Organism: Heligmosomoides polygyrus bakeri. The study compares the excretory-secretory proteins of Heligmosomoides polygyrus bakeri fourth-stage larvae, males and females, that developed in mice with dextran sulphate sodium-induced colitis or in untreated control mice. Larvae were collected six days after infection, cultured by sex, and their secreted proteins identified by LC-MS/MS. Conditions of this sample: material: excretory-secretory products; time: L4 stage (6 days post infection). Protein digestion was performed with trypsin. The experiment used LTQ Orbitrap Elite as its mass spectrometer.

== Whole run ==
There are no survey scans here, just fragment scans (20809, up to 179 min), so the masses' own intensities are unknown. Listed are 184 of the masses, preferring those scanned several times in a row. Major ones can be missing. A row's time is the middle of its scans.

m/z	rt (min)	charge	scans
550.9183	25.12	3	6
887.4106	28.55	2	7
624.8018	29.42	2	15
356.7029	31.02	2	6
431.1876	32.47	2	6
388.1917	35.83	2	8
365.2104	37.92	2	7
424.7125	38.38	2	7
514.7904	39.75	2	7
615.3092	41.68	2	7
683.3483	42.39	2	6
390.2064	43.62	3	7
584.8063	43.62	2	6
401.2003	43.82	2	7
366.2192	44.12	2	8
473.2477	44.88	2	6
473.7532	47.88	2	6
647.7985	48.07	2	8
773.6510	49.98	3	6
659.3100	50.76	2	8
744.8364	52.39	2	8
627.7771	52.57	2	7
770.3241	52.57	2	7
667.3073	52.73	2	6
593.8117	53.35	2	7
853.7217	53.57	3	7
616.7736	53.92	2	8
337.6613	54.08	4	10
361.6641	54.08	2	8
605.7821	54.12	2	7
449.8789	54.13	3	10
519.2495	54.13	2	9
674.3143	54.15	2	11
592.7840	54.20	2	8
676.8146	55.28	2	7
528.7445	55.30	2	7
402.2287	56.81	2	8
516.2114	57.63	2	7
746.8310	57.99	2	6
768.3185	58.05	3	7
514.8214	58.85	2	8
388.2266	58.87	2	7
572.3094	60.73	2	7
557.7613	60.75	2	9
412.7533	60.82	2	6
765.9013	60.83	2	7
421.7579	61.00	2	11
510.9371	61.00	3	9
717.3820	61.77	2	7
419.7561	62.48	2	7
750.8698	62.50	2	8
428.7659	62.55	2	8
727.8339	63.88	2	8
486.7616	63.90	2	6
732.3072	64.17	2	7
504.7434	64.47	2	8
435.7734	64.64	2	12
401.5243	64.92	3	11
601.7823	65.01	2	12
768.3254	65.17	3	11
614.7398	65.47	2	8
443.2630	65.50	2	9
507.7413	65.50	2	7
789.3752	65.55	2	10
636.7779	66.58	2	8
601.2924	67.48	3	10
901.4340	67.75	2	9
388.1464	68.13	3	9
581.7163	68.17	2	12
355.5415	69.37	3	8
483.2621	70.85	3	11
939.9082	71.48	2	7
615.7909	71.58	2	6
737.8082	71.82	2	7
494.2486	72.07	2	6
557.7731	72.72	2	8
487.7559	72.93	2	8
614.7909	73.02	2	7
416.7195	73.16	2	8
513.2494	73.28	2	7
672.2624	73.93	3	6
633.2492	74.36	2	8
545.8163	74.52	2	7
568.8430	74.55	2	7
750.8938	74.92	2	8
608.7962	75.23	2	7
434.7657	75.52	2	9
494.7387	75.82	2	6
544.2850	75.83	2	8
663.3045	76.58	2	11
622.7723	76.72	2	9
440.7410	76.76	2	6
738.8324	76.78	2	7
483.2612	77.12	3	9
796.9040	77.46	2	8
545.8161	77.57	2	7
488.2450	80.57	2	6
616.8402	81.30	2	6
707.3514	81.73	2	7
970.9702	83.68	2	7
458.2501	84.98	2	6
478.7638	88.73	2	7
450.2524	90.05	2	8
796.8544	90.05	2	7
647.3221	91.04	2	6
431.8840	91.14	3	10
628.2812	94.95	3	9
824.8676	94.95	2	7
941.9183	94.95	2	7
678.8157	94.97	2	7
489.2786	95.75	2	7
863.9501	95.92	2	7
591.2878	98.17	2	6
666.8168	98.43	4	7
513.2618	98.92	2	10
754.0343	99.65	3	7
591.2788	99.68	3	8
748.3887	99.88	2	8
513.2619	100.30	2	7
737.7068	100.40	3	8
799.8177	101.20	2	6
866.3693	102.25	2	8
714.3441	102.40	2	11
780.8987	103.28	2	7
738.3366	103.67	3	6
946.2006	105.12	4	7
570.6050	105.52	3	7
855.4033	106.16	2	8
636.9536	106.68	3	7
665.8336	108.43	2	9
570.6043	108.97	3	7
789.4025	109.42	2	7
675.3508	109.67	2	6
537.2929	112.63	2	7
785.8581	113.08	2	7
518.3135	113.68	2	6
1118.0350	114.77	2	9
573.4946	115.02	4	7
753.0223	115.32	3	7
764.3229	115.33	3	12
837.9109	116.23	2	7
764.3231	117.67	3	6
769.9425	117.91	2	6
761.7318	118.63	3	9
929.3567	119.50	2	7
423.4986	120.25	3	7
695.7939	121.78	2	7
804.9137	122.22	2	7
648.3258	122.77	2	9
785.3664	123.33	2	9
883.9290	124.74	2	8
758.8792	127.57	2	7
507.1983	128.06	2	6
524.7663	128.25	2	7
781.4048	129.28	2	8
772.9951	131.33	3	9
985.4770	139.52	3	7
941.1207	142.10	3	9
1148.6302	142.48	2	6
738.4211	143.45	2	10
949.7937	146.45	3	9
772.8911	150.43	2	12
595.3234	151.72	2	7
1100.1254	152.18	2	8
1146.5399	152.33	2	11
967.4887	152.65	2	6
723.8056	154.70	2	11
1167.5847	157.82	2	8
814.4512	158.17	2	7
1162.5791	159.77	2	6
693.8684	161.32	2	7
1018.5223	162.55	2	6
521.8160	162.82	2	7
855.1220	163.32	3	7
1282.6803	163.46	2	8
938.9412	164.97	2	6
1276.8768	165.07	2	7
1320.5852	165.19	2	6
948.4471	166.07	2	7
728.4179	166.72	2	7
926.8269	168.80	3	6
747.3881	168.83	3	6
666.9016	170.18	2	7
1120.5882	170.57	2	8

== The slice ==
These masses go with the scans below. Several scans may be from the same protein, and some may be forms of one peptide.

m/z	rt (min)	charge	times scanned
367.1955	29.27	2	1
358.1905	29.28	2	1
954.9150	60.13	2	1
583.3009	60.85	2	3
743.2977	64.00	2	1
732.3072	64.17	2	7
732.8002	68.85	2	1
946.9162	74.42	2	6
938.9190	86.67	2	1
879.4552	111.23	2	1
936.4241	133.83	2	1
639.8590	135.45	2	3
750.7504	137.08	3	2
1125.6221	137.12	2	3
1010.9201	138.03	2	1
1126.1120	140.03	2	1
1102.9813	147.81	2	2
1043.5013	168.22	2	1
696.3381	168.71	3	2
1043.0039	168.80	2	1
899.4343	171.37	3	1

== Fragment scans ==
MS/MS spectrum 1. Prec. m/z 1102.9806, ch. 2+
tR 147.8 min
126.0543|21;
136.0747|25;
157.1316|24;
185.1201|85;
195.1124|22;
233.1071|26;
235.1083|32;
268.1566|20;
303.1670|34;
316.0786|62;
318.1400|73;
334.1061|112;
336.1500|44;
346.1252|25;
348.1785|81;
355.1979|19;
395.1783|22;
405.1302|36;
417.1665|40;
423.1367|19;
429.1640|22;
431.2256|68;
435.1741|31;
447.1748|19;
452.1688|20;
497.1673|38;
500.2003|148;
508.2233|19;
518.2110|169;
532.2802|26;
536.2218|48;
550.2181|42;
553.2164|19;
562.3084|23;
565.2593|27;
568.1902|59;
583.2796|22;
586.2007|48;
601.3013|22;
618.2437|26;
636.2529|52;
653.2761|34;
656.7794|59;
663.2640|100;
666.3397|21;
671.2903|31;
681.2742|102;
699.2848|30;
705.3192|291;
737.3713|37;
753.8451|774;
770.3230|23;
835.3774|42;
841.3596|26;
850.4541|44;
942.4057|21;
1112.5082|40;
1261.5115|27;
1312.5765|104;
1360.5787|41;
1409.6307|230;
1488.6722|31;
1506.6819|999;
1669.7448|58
Best hit: ALC[+45.9877]TTYPPPTC[+45.9877]DIATGLC[+45.9877]VK (confidence 90%)
Protein: Venom allergen/ancylostoma secreted protein-like 1 isoform 2 (G4XWW4)
Peaks accounted for: 136.0747 immonium Y, 157.1316 a2, 195.1124 internal PP, 395.1783 y3, 417.1665 b4-H2O, 435.1741 b4, 508.2233 a5, 518.2110 b5-H2O, 536.2218 b5, 671.2903 a6, 681.2742 b6-H2O, 699.2848 b6, 705.3192 y13 2+, 737.3713 y7, 753.8451 y14 2+, 835.3774 y15 2+, 850.4541 y8, 1312.5765 y12, 1409.6307 y13, 1488.6722 y14-H2O, 1506.6819 y14, 1669.7448 y15

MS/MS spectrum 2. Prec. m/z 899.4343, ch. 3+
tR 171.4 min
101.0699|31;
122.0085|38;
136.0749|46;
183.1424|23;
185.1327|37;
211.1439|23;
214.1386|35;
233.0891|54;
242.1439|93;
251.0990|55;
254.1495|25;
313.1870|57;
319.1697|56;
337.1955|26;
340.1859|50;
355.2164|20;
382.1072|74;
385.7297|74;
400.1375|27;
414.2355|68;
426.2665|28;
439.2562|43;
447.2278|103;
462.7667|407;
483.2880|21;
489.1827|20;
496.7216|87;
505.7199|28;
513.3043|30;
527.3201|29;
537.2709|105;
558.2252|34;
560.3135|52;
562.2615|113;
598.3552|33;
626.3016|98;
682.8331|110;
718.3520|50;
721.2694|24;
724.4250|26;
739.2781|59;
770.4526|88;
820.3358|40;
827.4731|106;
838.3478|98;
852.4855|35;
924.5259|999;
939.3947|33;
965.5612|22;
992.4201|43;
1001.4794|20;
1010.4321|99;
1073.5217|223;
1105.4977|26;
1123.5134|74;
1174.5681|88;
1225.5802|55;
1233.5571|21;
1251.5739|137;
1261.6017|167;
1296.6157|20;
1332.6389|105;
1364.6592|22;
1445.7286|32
Best hit: YSC[+45.9877]PLEVTAIQIASTC[+45.9877]PGPLIQSGR (confidence 99%)
Protein: Venom allergen/ancylostoma secreted protein-like 1 isoform 2 (G4XWW4)
Peaks accounted for: 101.0699 immonium Q, 136.0749 immonium Y, 211.1439 internal PL, 233.0891 b2-H2O, 251.0990 b2, 313.1870 internal AIQ, 319.1697 y3, 340.1859 internal PLE, 385.7297 y7 2+, 414.2355 y8 2+, 439.2562 internal PLEV, 447.2278 y4, 462.7667 y9 2+, 489.1827 internal C[+45.9877]PLE, 560.3135 y5, 721.2694 b6-H2O, 739.2781 b6, 770.4526 y7, 820.3358 b7-H2O, 827.4731 y8, 838.3478 b7, 924.5259 y9, 939.3947 b8, 992.4201 b9-H2O, 1010.4321 b9, 1073.5217 y10, 1105.4977 b10-H2O, 1123.5134 b10, 1174.5681 y11, 1233.5571 b11-H2O, 1251.5739 b11, 1261.6017 y12, 1332.6389 y13, 1364.6592 b12, 1445.7286 y14

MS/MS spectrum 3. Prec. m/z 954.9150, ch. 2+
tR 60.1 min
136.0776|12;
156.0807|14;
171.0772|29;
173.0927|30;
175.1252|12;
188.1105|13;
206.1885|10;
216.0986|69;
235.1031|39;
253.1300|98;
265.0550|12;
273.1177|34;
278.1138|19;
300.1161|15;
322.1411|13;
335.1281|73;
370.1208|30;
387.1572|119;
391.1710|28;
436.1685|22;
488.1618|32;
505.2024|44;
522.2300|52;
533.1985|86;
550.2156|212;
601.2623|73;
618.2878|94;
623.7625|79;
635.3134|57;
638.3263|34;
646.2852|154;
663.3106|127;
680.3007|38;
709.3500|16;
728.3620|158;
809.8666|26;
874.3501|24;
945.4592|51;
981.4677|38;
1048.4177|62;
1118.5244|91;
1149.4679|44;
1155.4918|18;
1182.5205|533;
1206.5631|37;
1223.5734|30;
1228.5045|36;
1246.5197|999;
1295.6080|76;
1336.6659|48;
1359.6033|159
Best hit: NTGNYLPTSSNM[+15.9949]QYM[+15.9949]R (confidence 99%)
Protein: Venom allergen/ancylostoma secreted protein-like 1 isoform 2 (G4XWW4)
Peaks accounted for: 136.0776 immonium Y, 216.0986 b2, 273.1177 b3, 278.1138 internal NY, 387.1572 b4, 522.2300 a5, 533.1985 b5-NH3, 550.2156 b5, 623.7625 y10 2+, 635.3134 a6, 646.2852 b6-NH3, 663.3106 b6, 680.3007 y11 2+, 809.8666 y13-H2O 2+, 874.3501 y6, 1048.4177 y8, 1149.4679 y9, 1182.5205 y10-CH4SO, 1228.5045 y10-H2O, 1246.5197 y10, 1295.6080 y11-CH4SO, 1359.6033 y11

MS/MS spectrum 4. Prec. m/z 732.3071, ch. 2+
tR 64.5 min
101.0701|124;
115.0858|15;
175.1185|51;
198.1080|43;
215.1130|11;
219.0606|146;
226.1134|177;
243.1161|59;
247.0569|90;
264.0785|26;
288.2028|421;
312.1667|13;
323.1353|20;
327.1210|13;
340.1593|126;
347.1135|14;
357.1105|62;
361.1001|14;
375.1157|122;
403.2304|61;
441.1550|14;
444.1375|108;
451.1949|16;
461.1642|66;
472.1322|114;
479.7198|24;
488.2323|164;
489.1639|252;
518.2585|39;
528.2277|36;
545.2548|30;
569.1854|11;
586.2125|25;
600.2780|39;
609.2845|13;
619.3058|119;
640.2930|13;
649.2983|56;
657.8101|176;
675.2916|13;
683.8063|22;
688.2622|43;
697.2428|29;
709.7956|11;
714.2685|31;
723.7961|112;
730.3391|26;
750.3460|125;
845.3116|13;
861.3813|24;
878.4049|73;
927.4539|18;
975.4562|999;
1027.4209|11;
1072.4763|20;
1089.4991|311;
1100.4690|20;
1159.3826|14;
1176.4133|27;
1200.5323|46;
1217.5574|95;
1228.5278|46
Best hit: C[+45.9877]PQNPQMTDDLR (confidence 50%) or C[+45.9877]PQNPQMTDDIR (confidence 50%)
These differ only by I and L, which have the same mass.
Protein: Venom allergen/ancylostoma secreted protein-like 1 isoform 2 (G4XWW4)
Peaks accounted for, taking the likeliest candidate: 101.0701 immonium Q, 175.1185 y1, 219.0606 a2, 247.0569 b2, 288.2028 y2, 340.1593 internal PQN, 375.1157 b3, 403.2304 y3, 461.1642 a4, 472.1322 b4-NH3, 479.7198 y8-NH3 2+, 488.2323 y8 2+, 489.1639 b4, 518.2585 y4, 545.2548 y9 2+, 569.1854 b5-NH3, 586.2125 b5, 600.2780 y10-H2O 2+, 609.2845 y10 2+, 619.3058 y5, 649.2983 y11-NH3 2+, 657.8101 y11 2+, 688.2622 internal PQMTDD, 697.2428 b6-NH3, 714.2685 b6, 723.7961 precursor-NH3 2+, 750.3460 y6, 845.3116 b7, 861.3813 y7-NH3, 878.4049 y7, 975.4562 y8, 1072.4763 y9-NH3, 1089.4991 y9, 1159.3826 b10-NH3, 1176.4133 b10, 1200.5323 y10-NH3, 1217.5574 y10

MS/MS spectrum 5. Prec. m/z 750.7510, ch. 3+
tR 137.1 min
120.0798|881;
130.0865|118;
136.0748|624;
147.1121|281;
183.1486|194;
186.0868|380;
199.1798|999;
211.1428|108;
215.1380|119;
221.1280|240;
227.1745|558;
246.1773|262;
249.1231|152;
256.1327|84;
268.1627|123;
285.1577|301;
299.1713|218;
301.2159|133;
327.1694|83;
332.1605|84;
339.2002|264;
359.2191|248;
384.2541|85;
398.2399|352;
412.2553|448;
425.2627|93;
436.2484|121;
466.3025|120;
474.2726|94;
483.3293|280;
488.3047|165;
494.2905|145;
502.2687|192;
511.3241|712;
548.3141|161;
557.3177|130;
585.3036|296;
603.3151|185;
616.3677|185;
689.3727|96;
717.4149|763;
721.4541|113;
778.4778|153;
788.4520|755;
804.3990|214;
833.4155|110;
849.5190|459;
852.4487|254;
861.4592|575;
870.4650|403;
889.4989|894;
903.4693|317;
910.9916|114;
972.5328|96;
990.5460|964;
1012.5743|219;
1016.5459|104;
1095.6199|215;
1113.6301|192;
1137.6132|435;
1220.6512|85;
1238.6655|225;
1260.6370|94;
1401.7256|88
Best hit: LIGQVPIGAYTFTTATQEIVK (confidence 99%)
Protein: Venom allergen/ancylostoma secreted protein-like 1 isoform 2 (G4XWW4)
Peaks accounted for: 120.0798 immonium F, 130.0865 y1-NH3, 136.0748 immonium Y, 147.1121 y1, 183.1486 internal PI-CO, 186.0868 internal GQ, 199.1798 a2, 211.1428 internal PI, 221.1280 internal TF-CO, 227.1745 b2, 249.1231 internal TF, 285.1577 internal GQV, 299.1713 internal IGQ, 339.2002 internal PIGA, 398.2399 internal IGQV, 412.2553 b4, 436.2484 y8-H2O 2+, 483.3293 a5, 488.3047 y4, 502.2687 internal PIGAY, 511.3241 b5, 603.3151 internal PIGAYT, 616.3677 y5, 717.4149 y6, 721.4541 b7, 778.4778 b8, 788.4520 y7, 849.5190 b9, 861.4592 y16-H2O 2+, 870.4650 y16 2+, 889.4989 y8, 910.9916 y17-H2O 2+, 972.5328 y9-H2O, 990.5460 y9, 1012.5743 b10, 1095.6199 b11-H2O, 1113.6301 b11, 1137.6132 y10, 1220.6512 y11-H2O, 1238.6655 y11, 1401.7256 y12

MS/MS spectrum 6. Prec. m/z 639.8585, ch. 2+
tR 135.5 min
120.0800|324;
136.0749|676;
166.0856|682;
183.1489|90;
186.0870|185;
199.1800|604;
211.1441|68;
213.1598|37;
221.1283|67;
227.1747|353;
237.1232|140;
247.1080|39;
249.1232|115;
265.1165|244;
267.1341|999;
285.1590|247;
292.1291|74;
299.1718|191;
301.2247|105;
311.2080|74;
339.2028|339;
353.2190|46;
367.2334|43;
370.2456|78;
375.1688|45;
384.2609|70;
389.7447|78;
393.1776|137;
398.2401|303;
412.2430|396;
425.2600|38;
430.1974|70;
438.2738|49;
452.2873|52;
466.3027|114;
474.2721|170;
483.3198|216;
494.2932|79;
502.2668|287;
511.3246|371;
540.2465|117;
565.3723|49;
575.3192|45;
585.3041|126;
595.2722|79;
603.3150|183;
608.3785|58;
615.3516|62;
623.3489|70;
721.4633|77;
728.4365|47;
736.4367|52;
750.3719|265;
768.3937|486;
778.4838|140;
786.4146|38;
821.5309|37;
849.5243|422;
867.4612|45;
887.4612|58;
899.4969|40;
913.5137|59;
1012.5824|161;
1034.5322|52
Relative to scan 5, the neutral mass is about 971.53 Da lighter. Recurring here: that scan's b2, b5, b7, b8, b9 and b10. Moved by the same mass: scan 5's y10 to 166.0856 (y1 here), y11 to 267.1341 (y2 here), y12 to 430.1974 (y3 here).
Best hit: LIGQVPIGAYTF (confidence 99%)
Protein: Venom allergen/ancylostoma secreted protein-like 1 isoform 2 (G4XWW4)
Peaks accounted for: 120.0800 immonium F, 136.0749 immonium Y, 166.0856 y1, 183.1489 internal PI-CO, 186.0870 internal GQ, 199.1800 a2, 211.1441 internal PI, 227.1747 b2, 237.1232 internal YT-CO, 247.1080 internal YT-H2O, 249.1232 y2-H2O, 265.1165 internal YT, 267.1341 y2, 292.1291 internal GAY, 299.1718 internal IGQ, 339.2028 internal PIGA, 367.2334 internal VPIG, 393.1776 internal GAYT, 398.2401 internal IGQV, 430.1974 y3, 438.2738 internal QVPI, 494.2932 b5-NH3, 502.2668 internal PIGAY, 511.3246 b5, 540.2465 y5-H2O, 603.3150 internal PIGAYT, 608.3785 b6, 721.4633 b7, 768.3937 y7, 778.4838 b8, 821.5309 a9, 849.5243 b9, 867.4612 y8, 1012.5824 b10, 1034.5322 y10-H2O

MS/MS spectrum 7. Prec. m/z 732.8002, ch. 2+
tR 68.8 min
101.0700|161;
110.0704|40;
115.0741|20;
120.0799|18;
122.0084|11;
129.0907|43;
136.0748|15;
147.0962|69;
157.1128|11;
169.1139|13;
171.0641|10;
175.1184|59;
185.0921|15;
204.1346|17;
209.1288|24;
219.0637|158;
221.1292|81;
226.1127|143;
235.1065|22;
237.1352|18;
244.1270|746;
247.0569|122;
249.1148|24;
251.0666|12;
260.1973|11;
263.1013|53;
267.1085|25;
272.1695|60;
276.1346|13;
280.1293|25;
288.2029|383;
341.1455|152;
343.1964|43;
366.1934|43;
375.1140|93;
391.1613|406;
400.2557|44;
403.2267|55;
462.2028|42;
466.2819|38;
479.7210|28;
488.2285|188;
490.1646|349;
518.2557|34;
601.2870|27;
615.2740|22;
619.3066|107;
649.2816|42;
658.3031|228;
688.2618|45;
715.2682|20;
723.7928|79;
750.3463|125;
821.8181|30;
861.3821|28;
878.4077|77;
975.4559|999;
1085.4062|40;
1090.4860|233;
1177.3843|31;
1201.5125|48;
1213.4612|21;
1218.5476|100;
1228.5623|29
Best hit: C[+45.9877]PQN[+0.9840]PQMTDDLR (confidence 50%) or C[+45.9877]PQN[+0.9840]PQMTDDIR (confidence 50%)
These differ only by I and L, which have the same mass.
Protein: Venom allergen/ancylostoma secreted protein-like 1 isoform 2 (G4XWW4)
Peaks accounted for, taking the likeliest candidate: 101.0700 immonium Q, 122.0084 a1, 175.1184 y1, 219.0637 a2, 247.0569 b2, 288.2029 y2, 341.1455 internal PQN[+0.9840], 375.1140 b3, 403.2267 y3, 479.7210 y8-NH3 2+, 488.2285 y8 2+, 518.2557 y4, 601.2870 y5-H2O, 619.3066 y5, 658.3031 y11 2+, 688.2618 internal PQMTDD, 723.7928 precursor-H2O 2+, 750.3463 y6, 861.3821 y7-NH3, 878.4077 y7, 975.4559 y8, 1090.4860 y9, 1177.3843 b10, 1201.5125 y10-NH3, 1218.5476 y10

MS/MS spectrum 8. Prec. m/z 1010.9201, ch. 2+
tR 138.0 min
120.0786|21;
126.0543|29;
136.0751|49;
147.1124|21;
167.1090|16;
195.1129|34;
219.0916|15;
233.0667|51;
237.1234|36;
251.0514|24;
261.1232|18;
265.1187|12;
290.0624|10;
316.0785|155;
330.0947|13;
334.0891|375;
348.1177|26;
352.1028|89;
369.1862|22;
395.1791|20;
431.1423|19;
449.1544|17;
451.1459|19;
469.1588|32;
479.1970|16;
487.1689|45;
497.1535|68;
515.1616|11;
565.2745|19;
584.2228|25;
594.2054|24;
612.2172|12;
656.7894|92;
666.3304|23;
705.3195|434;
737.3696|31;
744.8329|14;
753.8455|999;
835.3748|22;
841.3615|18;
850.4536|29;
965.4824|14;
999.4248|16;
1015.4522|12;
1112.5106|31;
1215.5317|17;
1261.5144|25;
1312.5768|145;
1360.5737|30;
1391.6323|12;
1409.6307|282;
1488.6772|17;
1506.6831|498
Compared with scan 1, the neutral mass is about 184.12 Da lighter. The peaks in common include that scan's y7, y8, y12, y13, y13 2+, y14, y14 2+ and y15 2+. Moved by the same mass: that scan's b4 to 251.0514 (b2 here), b5 to 352.1028 (b3 here), b6 to 515.1616 (b4 here).
Best hit: C[+45.9877]TTYPPPTC[+45.9877]DIATGLC[+45.9877]VK (confidence 99%)
Protein: Venom allergen/ancylostoma secreted protein-like 1 isoform 2 (G4XWW4)
Peaks accounted for: 136.0751 immonium Y, 147.1124 y1, 195.1129 internal PP, 237.1234 internal TY-CO, 251.0514 b2, 261.1232 internal YP, 265.1187 internal TY, 334.0891 b3-H2O, 352.1028 b3, 395.1791 y3, 449.1544 internal C[+45.9877]DIA, 487.1689 a4, 497.1535 b4-H2O, 515.1616 b4, 584.2228 a5, 594.2054 b5-H2O, 612.2172 b5, 656.7894 y12 2+, 666.3304 y6, 705.3195 y13 2+, 737.3696 y7, 744.8329 y14-H2O 2+, 753.8455 y14 2+, 835.3748 y15 2+, 850.4536 y8, 965.4824 y9, 1215.5317 y11, 1312.5768 y12, 1391.6323 y13-H2O, 1409.6307 y13, 1488.6772 y14-H2O, 1506.6831 y14

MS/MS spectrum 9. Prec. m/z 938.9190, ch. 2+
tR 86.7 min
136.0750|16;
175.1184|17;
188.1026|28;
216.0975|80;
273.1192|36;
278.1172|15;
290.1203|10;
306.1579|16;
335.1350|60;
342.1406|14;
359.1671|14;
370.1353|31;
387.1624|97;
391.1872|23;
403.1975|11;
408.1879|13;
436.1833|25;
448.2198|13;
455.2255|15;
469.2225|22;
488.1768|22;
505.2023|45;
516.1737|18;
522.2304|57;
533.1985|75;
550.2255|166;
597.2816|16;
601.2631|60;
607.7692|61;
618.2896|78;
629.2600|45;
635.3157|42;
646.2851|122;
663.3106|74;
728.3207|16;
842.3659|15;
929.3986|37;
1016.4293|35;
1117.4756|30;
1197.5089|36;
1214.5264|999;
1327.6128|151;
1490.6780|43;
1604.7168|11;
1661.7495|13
Compared with scan 3, this peptide measures about 31.99 Da lighter. The peaks in common include scan 3's b2, b3, b4, b5 and b6. Shifted by that mass, divided by the ion's charge: that scan's y6 to 842.3659, y8 to 1016.4293, y9 to 1117.4756, y10 to 1214.5264, y10 2+ to 607.7692.
Best hit: NTGNYLPTSSNMQYMR (confidence 99%)
Protein: Venom allergen/ancylostoma secreted protein-like 1 isoform 2 (G4XWW4)
Peaks accounted for: 136.0750 immonium Y, 175.1184 y1, 188.1026 a2, 216.0975 b2, 273.1192 b3, 306.1579 y2, 335.1350 internal GNY, 359.1671 a4, 370.1353 b4-NH3, 387.1624 b4, 436.1833 internal TGNY, 448.2198 internal GNYL, 469.2225 y3, 522.2304 a5, 533.1985 b5-NH3, 550.2255 b5, 597.2816 y4, 607.7692 y10 2+, 635.3157 a6, 646.2851 b6-NH3, 663.3106 b6, 728.3207 y5, 842.3659 y6, 929.3986 y7, 1016.4293 y8, 1117.4756 y9, 1197.5089 y10-NH3, 1214.5264 y10, 1327.6128 y11, 1490.6780 y12, 1604.7168 y13, 1661.7495 y14

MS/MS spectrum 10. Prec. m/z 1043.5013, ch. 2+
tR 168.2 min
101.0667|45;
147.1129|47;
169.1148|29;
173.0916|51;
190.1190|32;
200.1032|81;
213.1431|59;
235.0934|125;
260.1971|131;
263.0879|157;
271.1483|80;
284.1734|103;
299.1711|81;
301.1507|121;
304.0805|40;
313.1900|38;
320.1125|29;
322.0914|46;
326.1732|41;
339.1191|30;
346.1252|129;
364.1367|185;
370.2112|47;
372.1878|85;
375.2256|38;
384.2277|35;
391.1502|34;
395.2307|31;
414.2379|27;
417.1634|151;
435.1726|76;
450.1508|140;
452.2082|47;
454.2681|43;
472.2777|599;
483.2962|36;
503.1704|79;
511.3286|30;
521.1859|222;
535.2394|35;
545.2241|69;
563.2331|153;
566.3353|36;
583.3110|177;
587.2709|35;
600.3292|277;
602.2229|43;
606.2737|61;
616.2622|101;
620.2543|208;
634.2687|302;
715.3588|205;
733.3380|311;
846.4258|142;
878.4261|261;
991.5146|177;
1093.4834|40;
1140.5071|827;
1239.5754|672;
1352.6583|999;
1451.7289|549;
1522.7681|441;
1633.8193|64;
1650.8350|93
Best hit: IC[+45.9877]TAQAVLVC[+45.9877]LYDQPDLK as its M+1 isotope (confidence 99%)
Protein: Venom allergen/ancylostoma secreted protein-like 1 isoform 2 (G4XWW4)
Peaks accounted for: 147.1129 y1, 173.0916 internal TA, 200.1032 internal AQ, 235.0934 a2, 260.1971 y2, 263.0879 b2, 299.1711 internal QAV, 301.1507 internal TAQ, 304.0805 internal C[+45.9877]TA-H2O, 322.0914 internal C[+45.9877]TA, 326.1732 internal PDL, 346.1252 b3-H2O, 364.1367 b3, 370.2112 internal AQAV, 372.1878 internal TAQA, 375.2256 y3, 417.1634 b4-H2O, 435.1726 b4, 450.1508 internal C[+45.9877]TAQ, 454.2681 y4-H2O, 472.2777 y4, 535.2394 a5, 545.2241 b5-H2O, 563.2331 b5, 583.3110 y5-NH3, 600.3292 y5, 606.2737 a6, 616.2622 b6-H2O, 634.2687 b6, 715.3588 y6, 733.3380 b7, 846.4258 b8, 878.4261 y7, 991.5146 y8, 1140.5071 y9, 1239.5754 y10, 1352.6583 y11, 1451.7289 y12, 1522.7681 y13, 1650.8350 y14

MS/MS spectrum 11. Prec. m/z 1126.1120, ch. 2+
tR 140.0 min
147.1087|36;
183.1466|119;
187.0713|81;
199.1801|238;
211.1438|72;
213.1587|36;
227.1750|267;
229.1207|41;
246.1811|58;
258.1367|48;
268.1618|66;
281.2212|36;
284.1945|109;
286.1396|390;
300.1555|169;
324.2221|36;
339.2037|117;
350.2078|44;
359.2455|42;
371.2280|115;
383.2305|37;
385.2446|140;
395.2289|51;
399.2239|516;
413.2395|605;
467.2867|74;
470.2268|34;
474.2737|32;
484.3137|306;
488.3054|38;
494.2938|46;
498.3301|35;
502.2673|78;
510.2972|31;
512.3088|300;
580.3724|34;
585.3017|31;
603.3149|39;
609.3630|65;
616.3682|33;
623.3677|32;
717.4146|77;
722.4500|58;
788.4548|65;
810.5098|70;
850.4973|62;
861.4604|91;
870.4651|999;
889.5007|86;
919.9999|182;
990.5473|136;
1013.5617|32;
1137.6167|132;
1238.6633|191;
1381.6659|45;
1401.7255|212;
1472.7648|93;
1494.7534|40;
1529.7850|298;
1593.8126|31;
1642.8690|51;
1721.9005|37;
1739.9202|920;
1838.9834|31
Relative to scan 5, this peptide measures about 0.98 Da heavier. The peaks in common include that scan's y6, y7, y8, y9, y10, y11, y12 and y16 2+. Shifted by that mass: scan 5's b4 to 413.2395, b5 to 512.3088, b9 to 850.4973, b10 to 1013.5617.
Best hit: LIGQ[+0.9840]VPIGAYTFTTATQEIVK (confidence 99%)
Protein: Venom allergen/ancylostoma secreted protein-like 1 isoform 2 (G4XWW4)
Peaks accounted for: 187.0713 internal GQ[+0.9840], 199.1801 a2, 211.1438 internal PI, 213.1587 internal IV, 227.1750 b2, 229.1207 internal Q[+0.9840]V, 246.1811 y2, 284.1945 b3, 286.1396 internal GQ[+0.9840]V, 300.1555 internal IGQ[+0.9840], 339.2037 internal PIGA, 385.2446 a4, 395.2289 b4-H2O, 399.2239 internal IGQ[+0.9840]V, 413.2395 b4, 484.3137 a5, 488.3054 y4, 494.2938 b5-H2O, 502.2673 internal PIGAY, 512.3088 b5, 603.3149 internal PIGAYT, 609.3630 b6, 616.3682 y5, 717.4146 y6, 722.4500 b7, 788.4548 y7, 850.4973 b9, 861.4604 y16-H2O 2+, 870.4651 y16 2+, 889.5007 y8, 919.9999 y17 2+, 990.5473 y9, 1013.5617 b10, 1137.6167 y10, 1238.6633 y11, 1401.7255 y12, 1472.7648 y13, 1529.7850 y14, 1642.8690 y15, 1721.9005 y16-H2O, 1739.9202 y16, 1838.9834 y17

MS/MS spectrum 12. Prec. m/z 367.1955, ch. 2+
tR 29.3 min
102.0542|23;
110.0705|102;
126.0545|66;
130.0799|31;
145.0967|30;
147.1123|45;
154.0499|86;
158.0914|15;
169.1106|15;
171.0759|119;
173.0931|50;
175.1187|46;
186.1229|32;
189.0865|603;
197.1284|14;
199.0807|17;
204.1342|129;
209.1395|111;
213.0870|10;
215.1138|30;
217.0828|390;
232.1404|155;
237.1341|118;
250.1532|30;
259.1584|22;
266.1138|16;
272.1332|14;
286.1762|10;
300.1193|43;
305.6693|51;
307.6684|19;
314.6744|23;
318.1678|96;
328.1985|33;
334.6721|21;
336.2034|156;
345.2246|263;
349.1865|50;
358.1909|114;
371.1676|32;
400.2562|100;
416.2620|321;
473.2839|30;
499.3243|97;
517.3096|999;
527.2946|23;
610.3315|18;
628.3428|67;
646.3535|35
Best hit: SETALGR (confidence 99%)
Protein: Venom allergen/ancylostoma secreted protein-like 1 isoform 2 (G4XWW4)
Peaks accounted for: 102.0542 immonium E, 145.0967 internal TA-CO, 158.0914 y1-NH3, 173.0931 internal TA, 175.1187 y1, 189.0865 a2, 215.1138 y2-NH3, 217.0828 b2, 232.1404 y2, 250.1532 y5-H2O 2+, 259.1584 y5 2+, 286.1762 internal TAL, 300.1193 b3-H2O, 314.6744 y6-H2O 2+, 328.1985 y3-NH3, 345.2246 y3, 358.1909 precursor-H2O 2+, 416.2620 y4, 517.3096 y5, 628.3428 y6-H2O, 646.3535 y6

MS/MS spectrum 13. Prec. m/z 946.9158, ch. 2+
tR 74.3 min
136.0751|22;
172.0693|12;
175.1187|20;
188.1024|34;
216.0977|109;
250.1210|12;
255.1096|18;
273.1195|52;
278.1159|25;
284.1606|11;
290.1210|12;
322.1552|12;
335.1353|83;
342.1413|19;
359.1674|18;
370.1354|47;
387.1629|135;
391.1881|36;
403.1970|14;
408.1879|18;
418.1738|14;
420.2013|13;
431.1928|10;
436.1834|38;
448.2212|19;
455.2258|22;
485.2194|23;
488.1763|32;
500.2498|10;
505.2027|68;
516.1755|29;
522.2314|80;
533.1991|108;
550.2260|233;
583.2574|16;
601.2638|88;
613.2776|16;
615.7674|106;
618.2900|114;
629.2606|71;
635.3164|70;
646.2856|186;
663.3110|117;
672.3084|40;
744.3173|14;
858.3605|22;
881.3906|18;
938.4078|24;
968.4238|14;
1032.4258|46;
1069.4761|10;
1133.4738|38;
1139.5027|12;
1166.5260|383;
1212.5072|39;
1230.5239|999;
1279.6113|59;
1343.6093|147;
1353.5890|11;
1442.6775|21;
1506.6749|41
Compared with scan 3, the neutral mass is about 16.00 Da lighter. Shared peaks include scan 3's b2, b3, b4, b5 and b6. Shifted by that mass, divided by the ion's charge: that scan's y6 to 858.3605, y8 to 1032.4258, y9 to 1133.4738, y10 to 1230.5239, y10 2+ to 615.7674.
Best hit: NTGNYLPTSSNMQYM[+15.9949]R (confidence 99%)
Protein: Venom allergen/ancylostoma secreted protein-like 1 isoform 2 (G4XWW4)
Peaks accounted for: 136.0751 immonium Y, 175.1187 y1, 188.1024 a2, 216.0977 b2, 250.1210 internal NY-CO, 255.1096 b3-H2O, 273.1195 b3, 278.1159 internal NY, 322.1552 y2, 335.1353 internal GNY, 359.1674 a4, 370.1354 b4-NH3, 387.1629 b4, 436.1834 internal TGNY, 448.2212 internal GNYL, 485.2194 y3, 522.2314 a5, 533.1991 b5-NH3, 550.2260 b5, 613.2776 y4, 615.7674 y10 2+, 635.3164 a6, 646.2856 b6-NH3, 663.3110 b6, 672.3084 y11 2+, 744.3173 y5, 858.3605 y6, 881.3906 y15-NH3 2+, 938.4078 precursor-NH3 2+, 968.4238 y8-CH4SO, 1032.4258 y8, 1069.4761 y9-CH4SO, 1133.4738 y9, 1166.5260 y10-CH4SO, 1212.5072 y10-H2O, 1230.5239 y10, 1279.6113 y11-CH4SO, 1343.6093 y11, 1442.6775 y12-CH4SO, 1506.6749 y12

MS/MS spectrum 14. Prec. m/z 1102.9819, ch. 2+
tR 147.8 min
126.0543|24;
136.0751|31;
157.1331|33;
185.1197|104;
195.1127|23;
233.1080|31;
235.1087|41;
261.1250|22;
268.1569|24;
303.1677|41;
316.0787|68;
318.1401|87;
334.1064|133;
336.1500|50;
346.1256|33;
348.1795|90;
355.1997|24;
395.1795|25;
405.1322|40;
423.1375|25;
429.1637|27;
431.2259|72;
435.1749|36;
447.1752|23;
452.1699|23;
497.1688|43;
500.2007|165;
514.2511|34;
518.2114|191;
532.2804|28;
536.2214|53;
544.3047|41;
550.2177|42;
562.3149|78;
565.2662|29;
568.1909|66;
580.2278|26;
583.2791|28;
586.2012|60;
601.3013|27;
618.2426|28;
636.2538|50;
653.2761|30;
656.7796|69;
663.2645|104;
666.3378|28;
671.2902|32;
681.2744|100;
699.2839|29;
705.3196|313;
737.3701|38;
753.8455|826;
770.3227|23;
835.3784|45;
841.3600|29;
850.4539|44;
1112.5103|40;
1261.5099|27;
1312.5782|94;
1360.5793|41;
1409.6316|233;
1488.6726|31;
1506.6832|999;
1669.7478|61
The same precursor as scan 1 and at about the same time. The peaks in common include scan 1's y8, y12, y13, y13 2+, y14, y14 2+, y15 and y15 2+.
Best hit: ALC[+45.9877]TTYPPPTC[+45.9877]DIATGLC[+45.9877]VK (confidence 90%)
Protein: Venom allergen/ancylostoma secreted protein-like 1 isoform 2 (G4XWW4)
Peaks accounted for: 136.0751 immonium Y, 157.1331 a2, 195.1127 internal PP, 261.1250 internal YP, 395.1795 y3, 435.1749 b4, 518.2114 b5-H2O, 536.2214 b5, 666.3378 y6, 671.2902 a6, 681.2744 b6-H2O, 699.2839 b6, 705.3196 y13 2+, 737.3701 y7, 753.8455 y14 2+, 835.3784 y15 2+, 850.4539 y8, 1312.5782 y12, 1409.6316 y13, 1488.6726 y14-H2O, 1506.6832 y14, 1669.7478 y15

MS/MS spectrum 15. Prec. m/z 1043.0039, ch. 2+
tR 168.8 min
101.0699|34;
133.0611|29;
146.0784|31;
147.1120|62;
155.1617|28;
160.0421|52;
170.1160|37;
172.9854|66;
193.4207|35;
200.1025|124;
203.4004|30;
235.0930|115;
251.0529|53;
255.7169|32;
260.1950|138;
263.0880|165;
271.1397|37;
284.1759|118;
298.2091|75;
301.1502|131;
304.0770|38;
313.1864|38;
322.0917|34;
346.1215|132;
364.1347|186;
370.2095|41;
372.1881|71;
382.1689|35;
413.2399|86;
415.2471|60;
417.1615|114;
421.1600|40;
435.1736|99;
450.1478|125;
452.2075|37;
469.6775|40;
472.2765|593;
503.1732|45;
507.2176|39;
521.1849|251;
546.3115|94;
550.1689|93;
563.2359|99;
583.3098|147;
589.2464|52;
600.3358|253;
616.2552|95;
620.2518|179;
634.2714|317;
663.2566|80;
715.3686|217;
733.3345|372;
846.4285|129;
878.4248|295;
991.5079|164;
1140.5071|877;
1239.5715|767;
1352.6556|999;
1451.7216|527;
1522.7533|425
Best hit: IC[+45.9877]TAQAVLVC[+45.9877]LYDQPDLK (confidence 90%)
Protein: Venom allergen/ancylostoma secreted protein-like 1 isoform 2 (G4XWW4)
Peaks accounted for: 101.0699 immonium Q, 147.1120 y1, 200.1025 internal AQ, 235.0930 a2, 251.0529 internal C[+45.9877]T, 260.1950 y2, 263.0880 b2, 271.1397 internal AQA, 301.1502 internal TAQ, 346.1215 b3-H2O, 364.1347 b3, 370.2095 internal AQAV, 372.1881 internal TAQA, 417.1615 b4-H2O, 435.1736 b4, 450.1478 internal C[+45.9877]TAQ, 472.2765 y4, 563.2359 b5, 583.3098 y5-NH3, 600.3358 y5, 616.2552 b6-H2O, 634.2714 b6, 715.3686 y6, 733.3345 b7, 846.4285 b8, 878.4248 y7, 991.5079 y8, 1140.5071 y9, 1239.5715 y10, 1352.6556 y11, 1451.7216 y12, 1522.7533 y13

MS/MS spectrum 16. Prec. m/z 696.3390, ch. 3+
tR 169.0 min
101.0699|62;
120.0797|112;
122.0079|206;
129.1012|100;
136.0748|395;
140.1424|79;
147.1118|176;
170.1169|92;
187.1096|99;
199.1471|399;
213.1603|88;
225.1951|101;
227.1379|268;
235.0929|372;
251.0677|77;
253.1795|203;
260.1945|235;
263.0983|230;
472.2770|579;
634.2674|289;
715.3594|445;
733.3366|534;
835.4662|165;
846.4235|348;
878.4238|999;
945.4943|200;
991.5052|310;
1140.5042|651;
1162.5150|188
Best hit: IC[+45.9877]TAQAVLVC[+45.9877]LYDQPDLK as its M+2 isotope (confidence 99%)
Protein: Venom allergen/ancylostoma secreted protein-like 1 isoform 2 (G4XWW4)
Peaks accounted for: 101.0699 immonium Q, 129.1012 y1-H2O, 136.0748 immonium Y, 147.1118 y1, 213.1603 internal VL, 235.0929 a2, 260.1945 y2, 472.2770 y4, 634.2674 b6, 715.3594 y6, 733.3366 b7, 846.4235 b8, 878.4238 y7, 945.4943 b9, 991.5052 y8, 1140.5042 y9

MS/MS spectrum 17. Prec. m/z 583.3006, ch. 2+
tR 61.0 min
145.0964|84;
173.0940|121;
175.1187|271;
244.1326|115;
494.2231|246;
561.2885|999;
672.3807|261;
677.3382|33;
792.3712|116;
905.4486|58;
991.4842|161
Best hit: TAALDAINQAR and a sodium ion in place of a proton (+21.982 Da), position not fixed by the fragments (confidence 90%)
Protein: Venom allergen/ancylostoma secreted protein-like 1 isoform 2 (G4XWW4)
Peaks accounted for: 145.0964 a2, 173.0940 b2, 175.1187 y1, 244.1326 b3, 494.2231 b5, 672.3807 y6, 792.3712 b8, 905.4486 y8-NH3, 991.4842 b10

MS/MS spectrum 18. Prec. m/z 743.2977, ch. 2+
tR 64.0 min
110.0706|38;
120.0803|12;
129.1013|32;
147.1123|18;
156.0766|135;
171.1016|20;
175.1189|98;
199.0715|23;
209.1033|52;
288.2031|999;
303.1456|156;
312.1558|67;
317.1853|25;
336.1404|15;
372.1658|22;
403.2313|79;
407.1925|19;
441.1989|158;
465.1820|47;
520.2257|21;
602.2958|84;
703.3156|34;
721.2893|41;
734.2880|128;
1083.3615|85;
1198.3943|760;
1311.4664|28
Best hit: no peptide assigned

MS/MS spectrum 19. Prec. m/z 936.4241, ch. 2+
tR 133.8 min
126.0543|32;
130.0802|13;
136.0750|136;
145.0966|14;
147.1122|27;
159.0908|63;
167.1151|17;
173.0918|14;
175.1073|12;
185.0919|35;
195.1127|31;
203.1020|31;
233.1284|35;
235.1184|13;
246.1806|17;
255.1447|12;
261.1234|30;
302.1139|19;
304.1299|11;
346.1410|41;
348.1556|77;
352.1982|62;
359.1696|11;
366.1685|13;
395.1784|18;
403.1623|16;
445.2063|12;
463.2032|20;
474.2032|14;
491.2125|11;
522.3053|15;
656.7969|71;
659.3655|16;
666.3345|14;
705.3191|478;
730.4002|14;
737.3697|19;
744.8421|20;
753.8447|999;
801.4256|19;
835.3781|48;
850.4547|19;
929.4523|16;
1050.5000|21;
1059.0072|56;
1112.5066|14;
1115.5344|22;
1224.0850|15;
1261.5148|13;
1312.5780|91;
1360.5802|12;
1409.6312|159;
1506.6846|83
Relative to scan 8, the neutral mass is about 148.99 Da lighter. The peaks in common include that scan's y8, y12, y12 2+, y13, y13 2+, y14, y14 2+ and y15 2+. Shifted by that mass: that scan's b4 to 366.1685 (b3 here).
Best hit: TTYPPPTC[+45.9877]DIATGLC[+45.9877]VK (confidence 99%)
Protein: Venom allergen/ancylostoma secreted protein-like 1 isoform 2 (G4XWW4)
Peaks accounted for: 136.0750 immonium Y, 145.0966 internal AT-CO, 147.1122 y1, 173.0918 internal AT, 175.1073 a2, 185.0919 b2-H2O, 195.1127 internal PP, 203.1020 b2, 233.1284 internal YP-CO, 246.1806 y2, 261.1234 internal YP, 348.1556 b3-H2O, 366.1685 b3, 395.1784 y3, 445.2063 b4-H2O, 656.7969 y12 2+, 666.3345 y6, 705.3191 y13 2+, 737.3697 y7, 744.8421 y14-H2O 2+, 753.8447 y14 2+, 835.3781 y15 2+, 850.4547 y8, 1312.5780 y12, 1409.6312 y13, 1506.6846 y14

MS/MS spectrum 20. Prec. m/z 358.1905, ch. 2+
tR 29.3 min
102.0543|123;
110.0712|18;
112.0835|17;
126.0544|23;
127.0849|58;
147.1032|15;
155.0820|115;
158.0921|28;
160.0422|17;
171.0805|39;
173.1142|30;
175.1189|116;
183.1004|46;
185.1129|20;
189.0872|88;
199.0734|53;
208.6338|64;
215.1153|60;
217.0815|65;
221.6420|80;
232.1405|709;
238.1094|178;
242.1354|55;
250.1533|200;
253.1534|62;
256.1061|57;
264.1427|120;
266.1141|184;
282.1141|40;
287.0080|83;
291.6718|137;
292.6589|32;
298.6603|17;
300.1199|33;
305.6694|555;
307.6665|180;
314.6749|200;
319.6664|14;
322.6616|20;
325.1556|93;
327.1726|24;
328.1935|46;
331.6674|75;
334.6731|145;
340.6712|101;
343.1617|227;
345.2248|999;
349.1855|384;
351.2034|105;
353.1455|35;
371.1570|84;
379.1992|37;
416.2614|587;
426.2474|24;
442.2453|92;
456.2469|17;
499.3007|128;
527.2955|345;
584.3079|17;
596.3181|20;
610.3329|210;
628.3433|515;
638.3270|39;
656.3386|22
Compared with scan 12, the neutral mass is about 18.01 Da lighter. The peaks in common include scan 12's b2, y1, y2, y3 and y4. Shifted by that mass, divided by the ion's charge: scan 12's y5 to 499.3007, y5 2+ to 250.1533, y6 to 628.3433.
Best hit: SET[-18.0106]ALGR (confidence 90%)
Protein: Venom allergen/ancylostoma secreted protein-like 1 isoform 2 (G4XWW4)
Peaks accounted for: 102.0543 immonium E, 155.0820 internal T[-18.0106]A, 158.0921 y1-NH3, 175.1189 y1, 189.0872 a2, 199.0734 b2-H2O, 208.6338 y4 2+, 215.1153 y2-NH3, 217.0815 b2, 232.1405 y2, 250.1533 y5 2+, 300.1199 b3, 305.6694 y6-H2O 2+, 314.6749 y6 2+, 343.1617 a4, 345.2248 y3, 349.1855 precursor-H2O 2+, 353.1455 b4-H2O, 371.1570 b4, 416.2614 y4, 499.3007 y5, 610.3329 y6-H2O, 628.3433 y6

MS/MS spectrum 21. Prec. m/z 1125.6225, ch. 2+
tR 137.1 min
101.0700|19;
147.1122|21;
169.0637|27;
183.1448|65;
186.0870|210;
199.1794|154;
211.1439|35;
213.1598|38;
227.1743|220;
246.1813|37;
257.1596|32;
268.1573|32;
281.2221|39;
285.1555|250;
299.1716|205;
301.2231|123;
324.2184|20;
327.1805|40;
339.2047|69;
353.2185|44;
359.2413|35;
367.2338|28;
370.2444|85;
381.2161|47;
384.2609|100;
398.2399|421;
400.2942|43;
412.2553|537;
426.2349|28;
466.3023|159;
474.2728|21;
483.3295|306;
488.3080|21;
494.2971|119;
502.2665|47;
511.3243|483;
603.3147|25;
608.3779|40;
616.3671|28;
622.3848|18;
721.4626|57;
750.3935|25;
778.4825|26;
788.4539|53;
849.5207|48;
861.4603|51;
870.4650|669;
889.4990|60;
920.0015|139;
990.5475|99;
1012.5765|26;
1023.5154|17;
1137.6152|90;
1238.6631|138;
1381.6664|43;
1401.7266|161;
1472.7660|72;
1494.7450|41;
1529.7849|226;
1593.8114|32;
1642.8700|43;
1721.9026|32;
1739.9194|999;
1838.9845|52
The same neutral mass as scan 5, at another charge and at about the same time. Shared peaks include scan 5's y5, y7, y8, y9, y10, y11, y12 and y16 2+.
Best hit: LIGQVPIGAYTFTTATQEIVK (confidence 99%)
Protein: Venom allergen/ancylostoma secreted protein-like 1 isoform 2 (G4XWW4)
Peaks accounted for: 101.0700 immonium Q, 147.1122 y1, 186.0870 internal GQ, 199.1794 a2, 211.1439 internal PI, 213.1598 internal IV, 227.1743 b2, 246.1813 y2, 285.1555 internal GQV, 299.1716 internal IGQ, 339.2047 internal PIGA, 367.2338 internal VPIG, 384.2609 a4, 398.2399 internal IGQV, 412.2553 b4, 483.3295 a5, 488.3080 y4, 494.2971 b5-NH3, 502.2665 internal PIGAY, 511.3243 b5, 603.3147 internal PIGAYT, 608.3779 b6, 616.3671 y5, 721.4626 b7, 778.4825 b8, 788.4539 y7, 849.5207 b9, 861.4603 y16-H2O 2+, 870.4650 y16 2+, 889.4990 y8, 920.0015 y17 2+, 990.5475 y9, 1012.5765 b10, 1137.6152 y10, 1238.6631 y11, 1401.7266 y12, 1472.7660 y13, 1529.7849 y14, 1642.8700 y15, 1721.9026 y16-H2O, 1739.9194 y16, 1838.9845 y17

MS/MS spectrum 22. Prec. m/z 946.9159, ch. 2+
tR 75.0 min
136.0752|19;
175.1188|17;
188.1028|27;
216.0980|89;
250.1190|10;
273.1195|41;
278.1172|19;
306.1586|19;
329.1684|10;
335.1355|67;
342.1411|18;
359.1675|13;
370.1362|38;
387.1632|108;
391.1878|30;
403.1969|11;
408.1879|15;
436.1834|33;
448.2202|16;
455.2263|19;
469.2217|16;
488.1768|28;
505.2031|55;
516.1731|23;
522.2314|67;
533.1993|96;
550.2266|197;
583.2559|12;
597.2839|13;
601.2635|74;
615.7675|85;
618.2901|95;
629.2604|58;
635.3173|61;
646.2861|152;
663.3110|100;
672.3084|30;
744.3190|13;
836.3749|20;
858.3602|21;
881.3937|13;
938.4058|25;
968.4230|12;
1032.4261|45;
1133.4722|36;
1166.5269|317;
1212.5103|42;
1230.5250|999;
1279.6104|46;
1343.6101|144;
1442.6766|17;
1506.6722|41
The same precursor as scan 13. A modification may sit on another residue here, which would move the fragments between the two sites. The peaks in common include that scan's y6, y8, y9, y10, y10 2+, y11, y11 2+ and y12.
Best hit: NTGNYLPTSSNM[+15.9949]QYMR (confidence 99%)
Protein: Venom allergen/ancylostoma secreted protein-like 1 isoform 2 (G4XWW4)
Peaks accounted for: 136.0752 immonium Y, 175.1188 y1, 188.1028 a2, 216.0980 b2, 273.1195 b3, 306.1586 y2, 335.1355 internal GNY, 359.1675 a4, 370.1362 b4-NH3, 387.1632 b4, 436.1834 internal TGNY, 448.2202 internal GNYL, 469.2217 y3, 522.2314 a5, 533.1993 b5-NH3, 550.2266 b5, 597.2839 y4, 615.7675 y10 2+, 635.3173 a6, 646.2861 b6-NH3, 663.3110 b6, 672.3084 y11 2+, 744.3190 y5, 858.3602 y6, 881.3937 y7-CH4SO, 938.4058 precursor-NH3 2+, 968.4230 y8-CH4SO, 1032.4261 y8, 1133.4722 y9, 1166.5269 y10-CH4SO, 1212.5103 y10-H2O, 1230.5250 y10, 1279.6104 y11-CH4SO, 1343.6101 y11, 1442.6766 y12-CH4SO, 1506.6722 y12

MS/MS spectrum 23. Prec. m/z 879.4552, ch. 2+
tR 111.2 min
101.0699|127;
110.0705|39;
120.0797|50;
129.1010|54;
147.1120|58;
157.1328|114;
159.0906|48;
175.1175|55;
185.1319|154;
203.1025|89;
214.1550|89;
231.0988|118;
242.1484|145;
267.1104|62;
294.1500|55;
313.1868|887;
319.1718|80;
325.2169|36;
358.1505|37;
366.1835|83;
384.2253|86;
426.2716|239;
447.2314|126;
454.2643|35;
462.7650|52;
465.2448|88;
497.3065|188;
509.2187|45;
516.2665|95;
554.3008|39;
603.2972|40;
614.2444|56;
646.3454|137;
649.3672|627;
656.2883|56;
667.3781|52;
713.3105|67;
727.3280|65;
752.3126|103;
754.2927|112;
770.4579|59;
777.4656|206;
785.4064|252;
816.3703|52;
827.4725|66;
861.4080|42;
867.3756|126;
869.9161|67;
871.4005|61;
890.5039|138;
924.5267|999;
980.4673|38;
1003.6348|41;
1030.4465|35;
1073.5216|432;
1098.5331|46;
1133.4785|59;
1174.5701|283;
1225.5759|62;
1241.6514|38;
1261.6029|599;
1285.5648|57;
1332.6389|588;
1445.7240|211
Compared with scan 2, the neutral mass is about 938.39 Da lighter. Recurring here: scan 2's y8, y9, y9 2+, y10, y11, y12, y13 and y14. Moved by the same mass: that scan's b11 to 313.1868 (b3 here), b12 to 426.2716 (b4 here).
Best hit: AIQIASTC[+45.9877]PGPLIQSGR (confidence 99%)
Protein: Venom allergen/ancylostoma secreted protein-like 1 isoform 2 (G4XWW4)
Peaks accounted for: 101.0699 immonium Q, 157.1328 a2, 175.1175 y1, 214.1550 internal IQ-CO, 242.1484 internal IQ, 313.1868 b3, 319.1718 y3, 426.2716 b4, 447.2314 y4, 462.7650 y9 2+, 497.3065 b5, 667.3781 b7-H2O, 770.4579 y7, 816.3703 b8-H2O, 827.4725 y8, 924.5267 y9, 1073.5216 y10, 1174.5701 y11, 1261.6029 y12, 1332.6389 y13, 1445.7240 y14

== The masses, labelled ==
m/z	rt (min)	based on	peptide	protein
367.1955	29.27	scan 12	SETALGR	Venom allergen/ancylostoma secreted protein-like 1 isoform 2 (G4XWW4)
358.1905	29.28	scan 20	SET[-18.0106]ALGR	Venom allergen/ancylostoma secreted protein-like 1 isoform 2 (G4XWW4)
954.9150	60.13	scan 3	NTGNYLPTSSNM[+15.9949]QYM[+15.9949]R	Venom allergen/ancylostoma secreted protein-like 1 isoform 2 (G4XWW4)
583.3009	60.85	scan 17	TAALDAINQAR and a sodium ion in place of a proton (+21.982 Da), position not fixed by the fragments	Venom allergen/ancylostoma secreted protein-like 1 isoform 2 (G4XWW4)
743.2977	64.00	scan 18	unknown	-
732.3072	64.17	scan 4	C[+45.9877]PQNPQMTDDLR (I or L uncertain)	Venom allergen/ancylostoma secreted protein-like 1 isoform 2 (G4XWW4)
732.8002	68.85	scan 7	C[+45.9877]PQN[+0.9840]PQMTDDLR (I or L uncertain)	Venom allergen/ancylostoma secreted protein-like 1 isoform 2 (G4XWW4)
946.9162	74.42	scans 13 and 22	NTGNYLPTSSNMQYM[+15.9949]R	Venom allergen/ancylostoma secreted protein-like 1 isoform 2 (G4XWW4)
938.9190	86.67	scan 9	NTGNYLPTSSNMQYMR	Venom allergen/ancylostoma secreted protein-like 1 isoform 2 (G4XWW4)
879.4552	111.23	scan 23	AIQIASTC[+45.9877]PGPLIQSGR	Venom allergen/ancylostoma secreted protein-like 1 isoform 2 (G4XWW4)
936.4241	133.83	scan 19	TTYPPPTC[+45.9877]DIATGLC[+45.9877]VK	Venom allergen/ancylostoma secreted protein-like 1 isoform 2 (G4XWW4)
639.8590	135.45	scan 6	LIGQVPIGAYTF	Venom allergen/ancylostoma secreted protein-like 1 isoform 2 (G4XWW4)
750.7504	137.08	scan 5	LIGQVPIGAYTFTTATQEIVK	Venom allergen/ancylostoma secreted protein-like 1 isoform 2 (G4XWW4)
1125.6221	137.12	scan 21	LIGQVPIGAYTFTTATQEIVK	Venom allergen/ancylostoma secreted protein-like 1 isoform 2 (G4XWW4)
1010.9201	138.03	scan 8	C[+45.9877]TTYPPPTC[+45.9877]DIATGLC[+45.9877]VK	Venom allergen/ancylostoma secreted protein-like 1 isoform 2 (G4XWW4)
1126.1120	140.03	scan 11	LIGQ[+0.9840]VPIGAYTFTTATQEIVK	Venom allergen/ancylostoma secreted protein-like 1 isoform 2 (G4XWW4)
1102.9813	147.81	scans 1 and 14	ALC[+45.9877]TTYPPPTC[+45.9877]DIATGLC[+45.9877]VK	Venom allergen/ancylostoma secreted protein-like 1 isoform 2 (G4XWW4)
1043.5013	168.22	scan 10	IC[+45.9877]TAQAVLVC[+45.9877]LYDQPDLK as its M+1 isotope	Venom allergen/ancylostoma secreted protein-like 1 isoform 2 (G4XWW4)
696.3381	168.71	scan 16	IC[+45.9877]TAQAVLVC[+45.9877]LYDQPDLK as its M+2 isotope	Venom allergen/ancylostoma secreted protein-like 1 isoform 2 (G4XWW4)
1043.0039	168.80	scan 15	IC[+45.9877]TAQAVLVC[+45.9877]LYDQPDLK	Venom allergen/ancylostoma secreted protein-like 1 isoform 2 (G4XWW4)
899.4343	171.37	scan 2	YSC[+45.9877]PLEVTAIQIASTC[+45.9877]PGPLIQSGR	Venom allergen/ancylostoma secreted protein-like 1 isoform 2 (G4XWW4)

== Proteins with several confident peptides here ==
- Scans 1, 2, 3, 4, 5, 6, 7, 8, 9, 10, 11, 12, 13, 14, 15, 16, 17, 19, 20, 21, 22 and 23: 12 peptides of Venom allergen/ancylostoma secreted protein-like 1 isoform 2 (G4XWW4). These scans cover residues 33-43, 177-194, 214-233, 283-294, 306-312 and 316-377 of its 472 residues.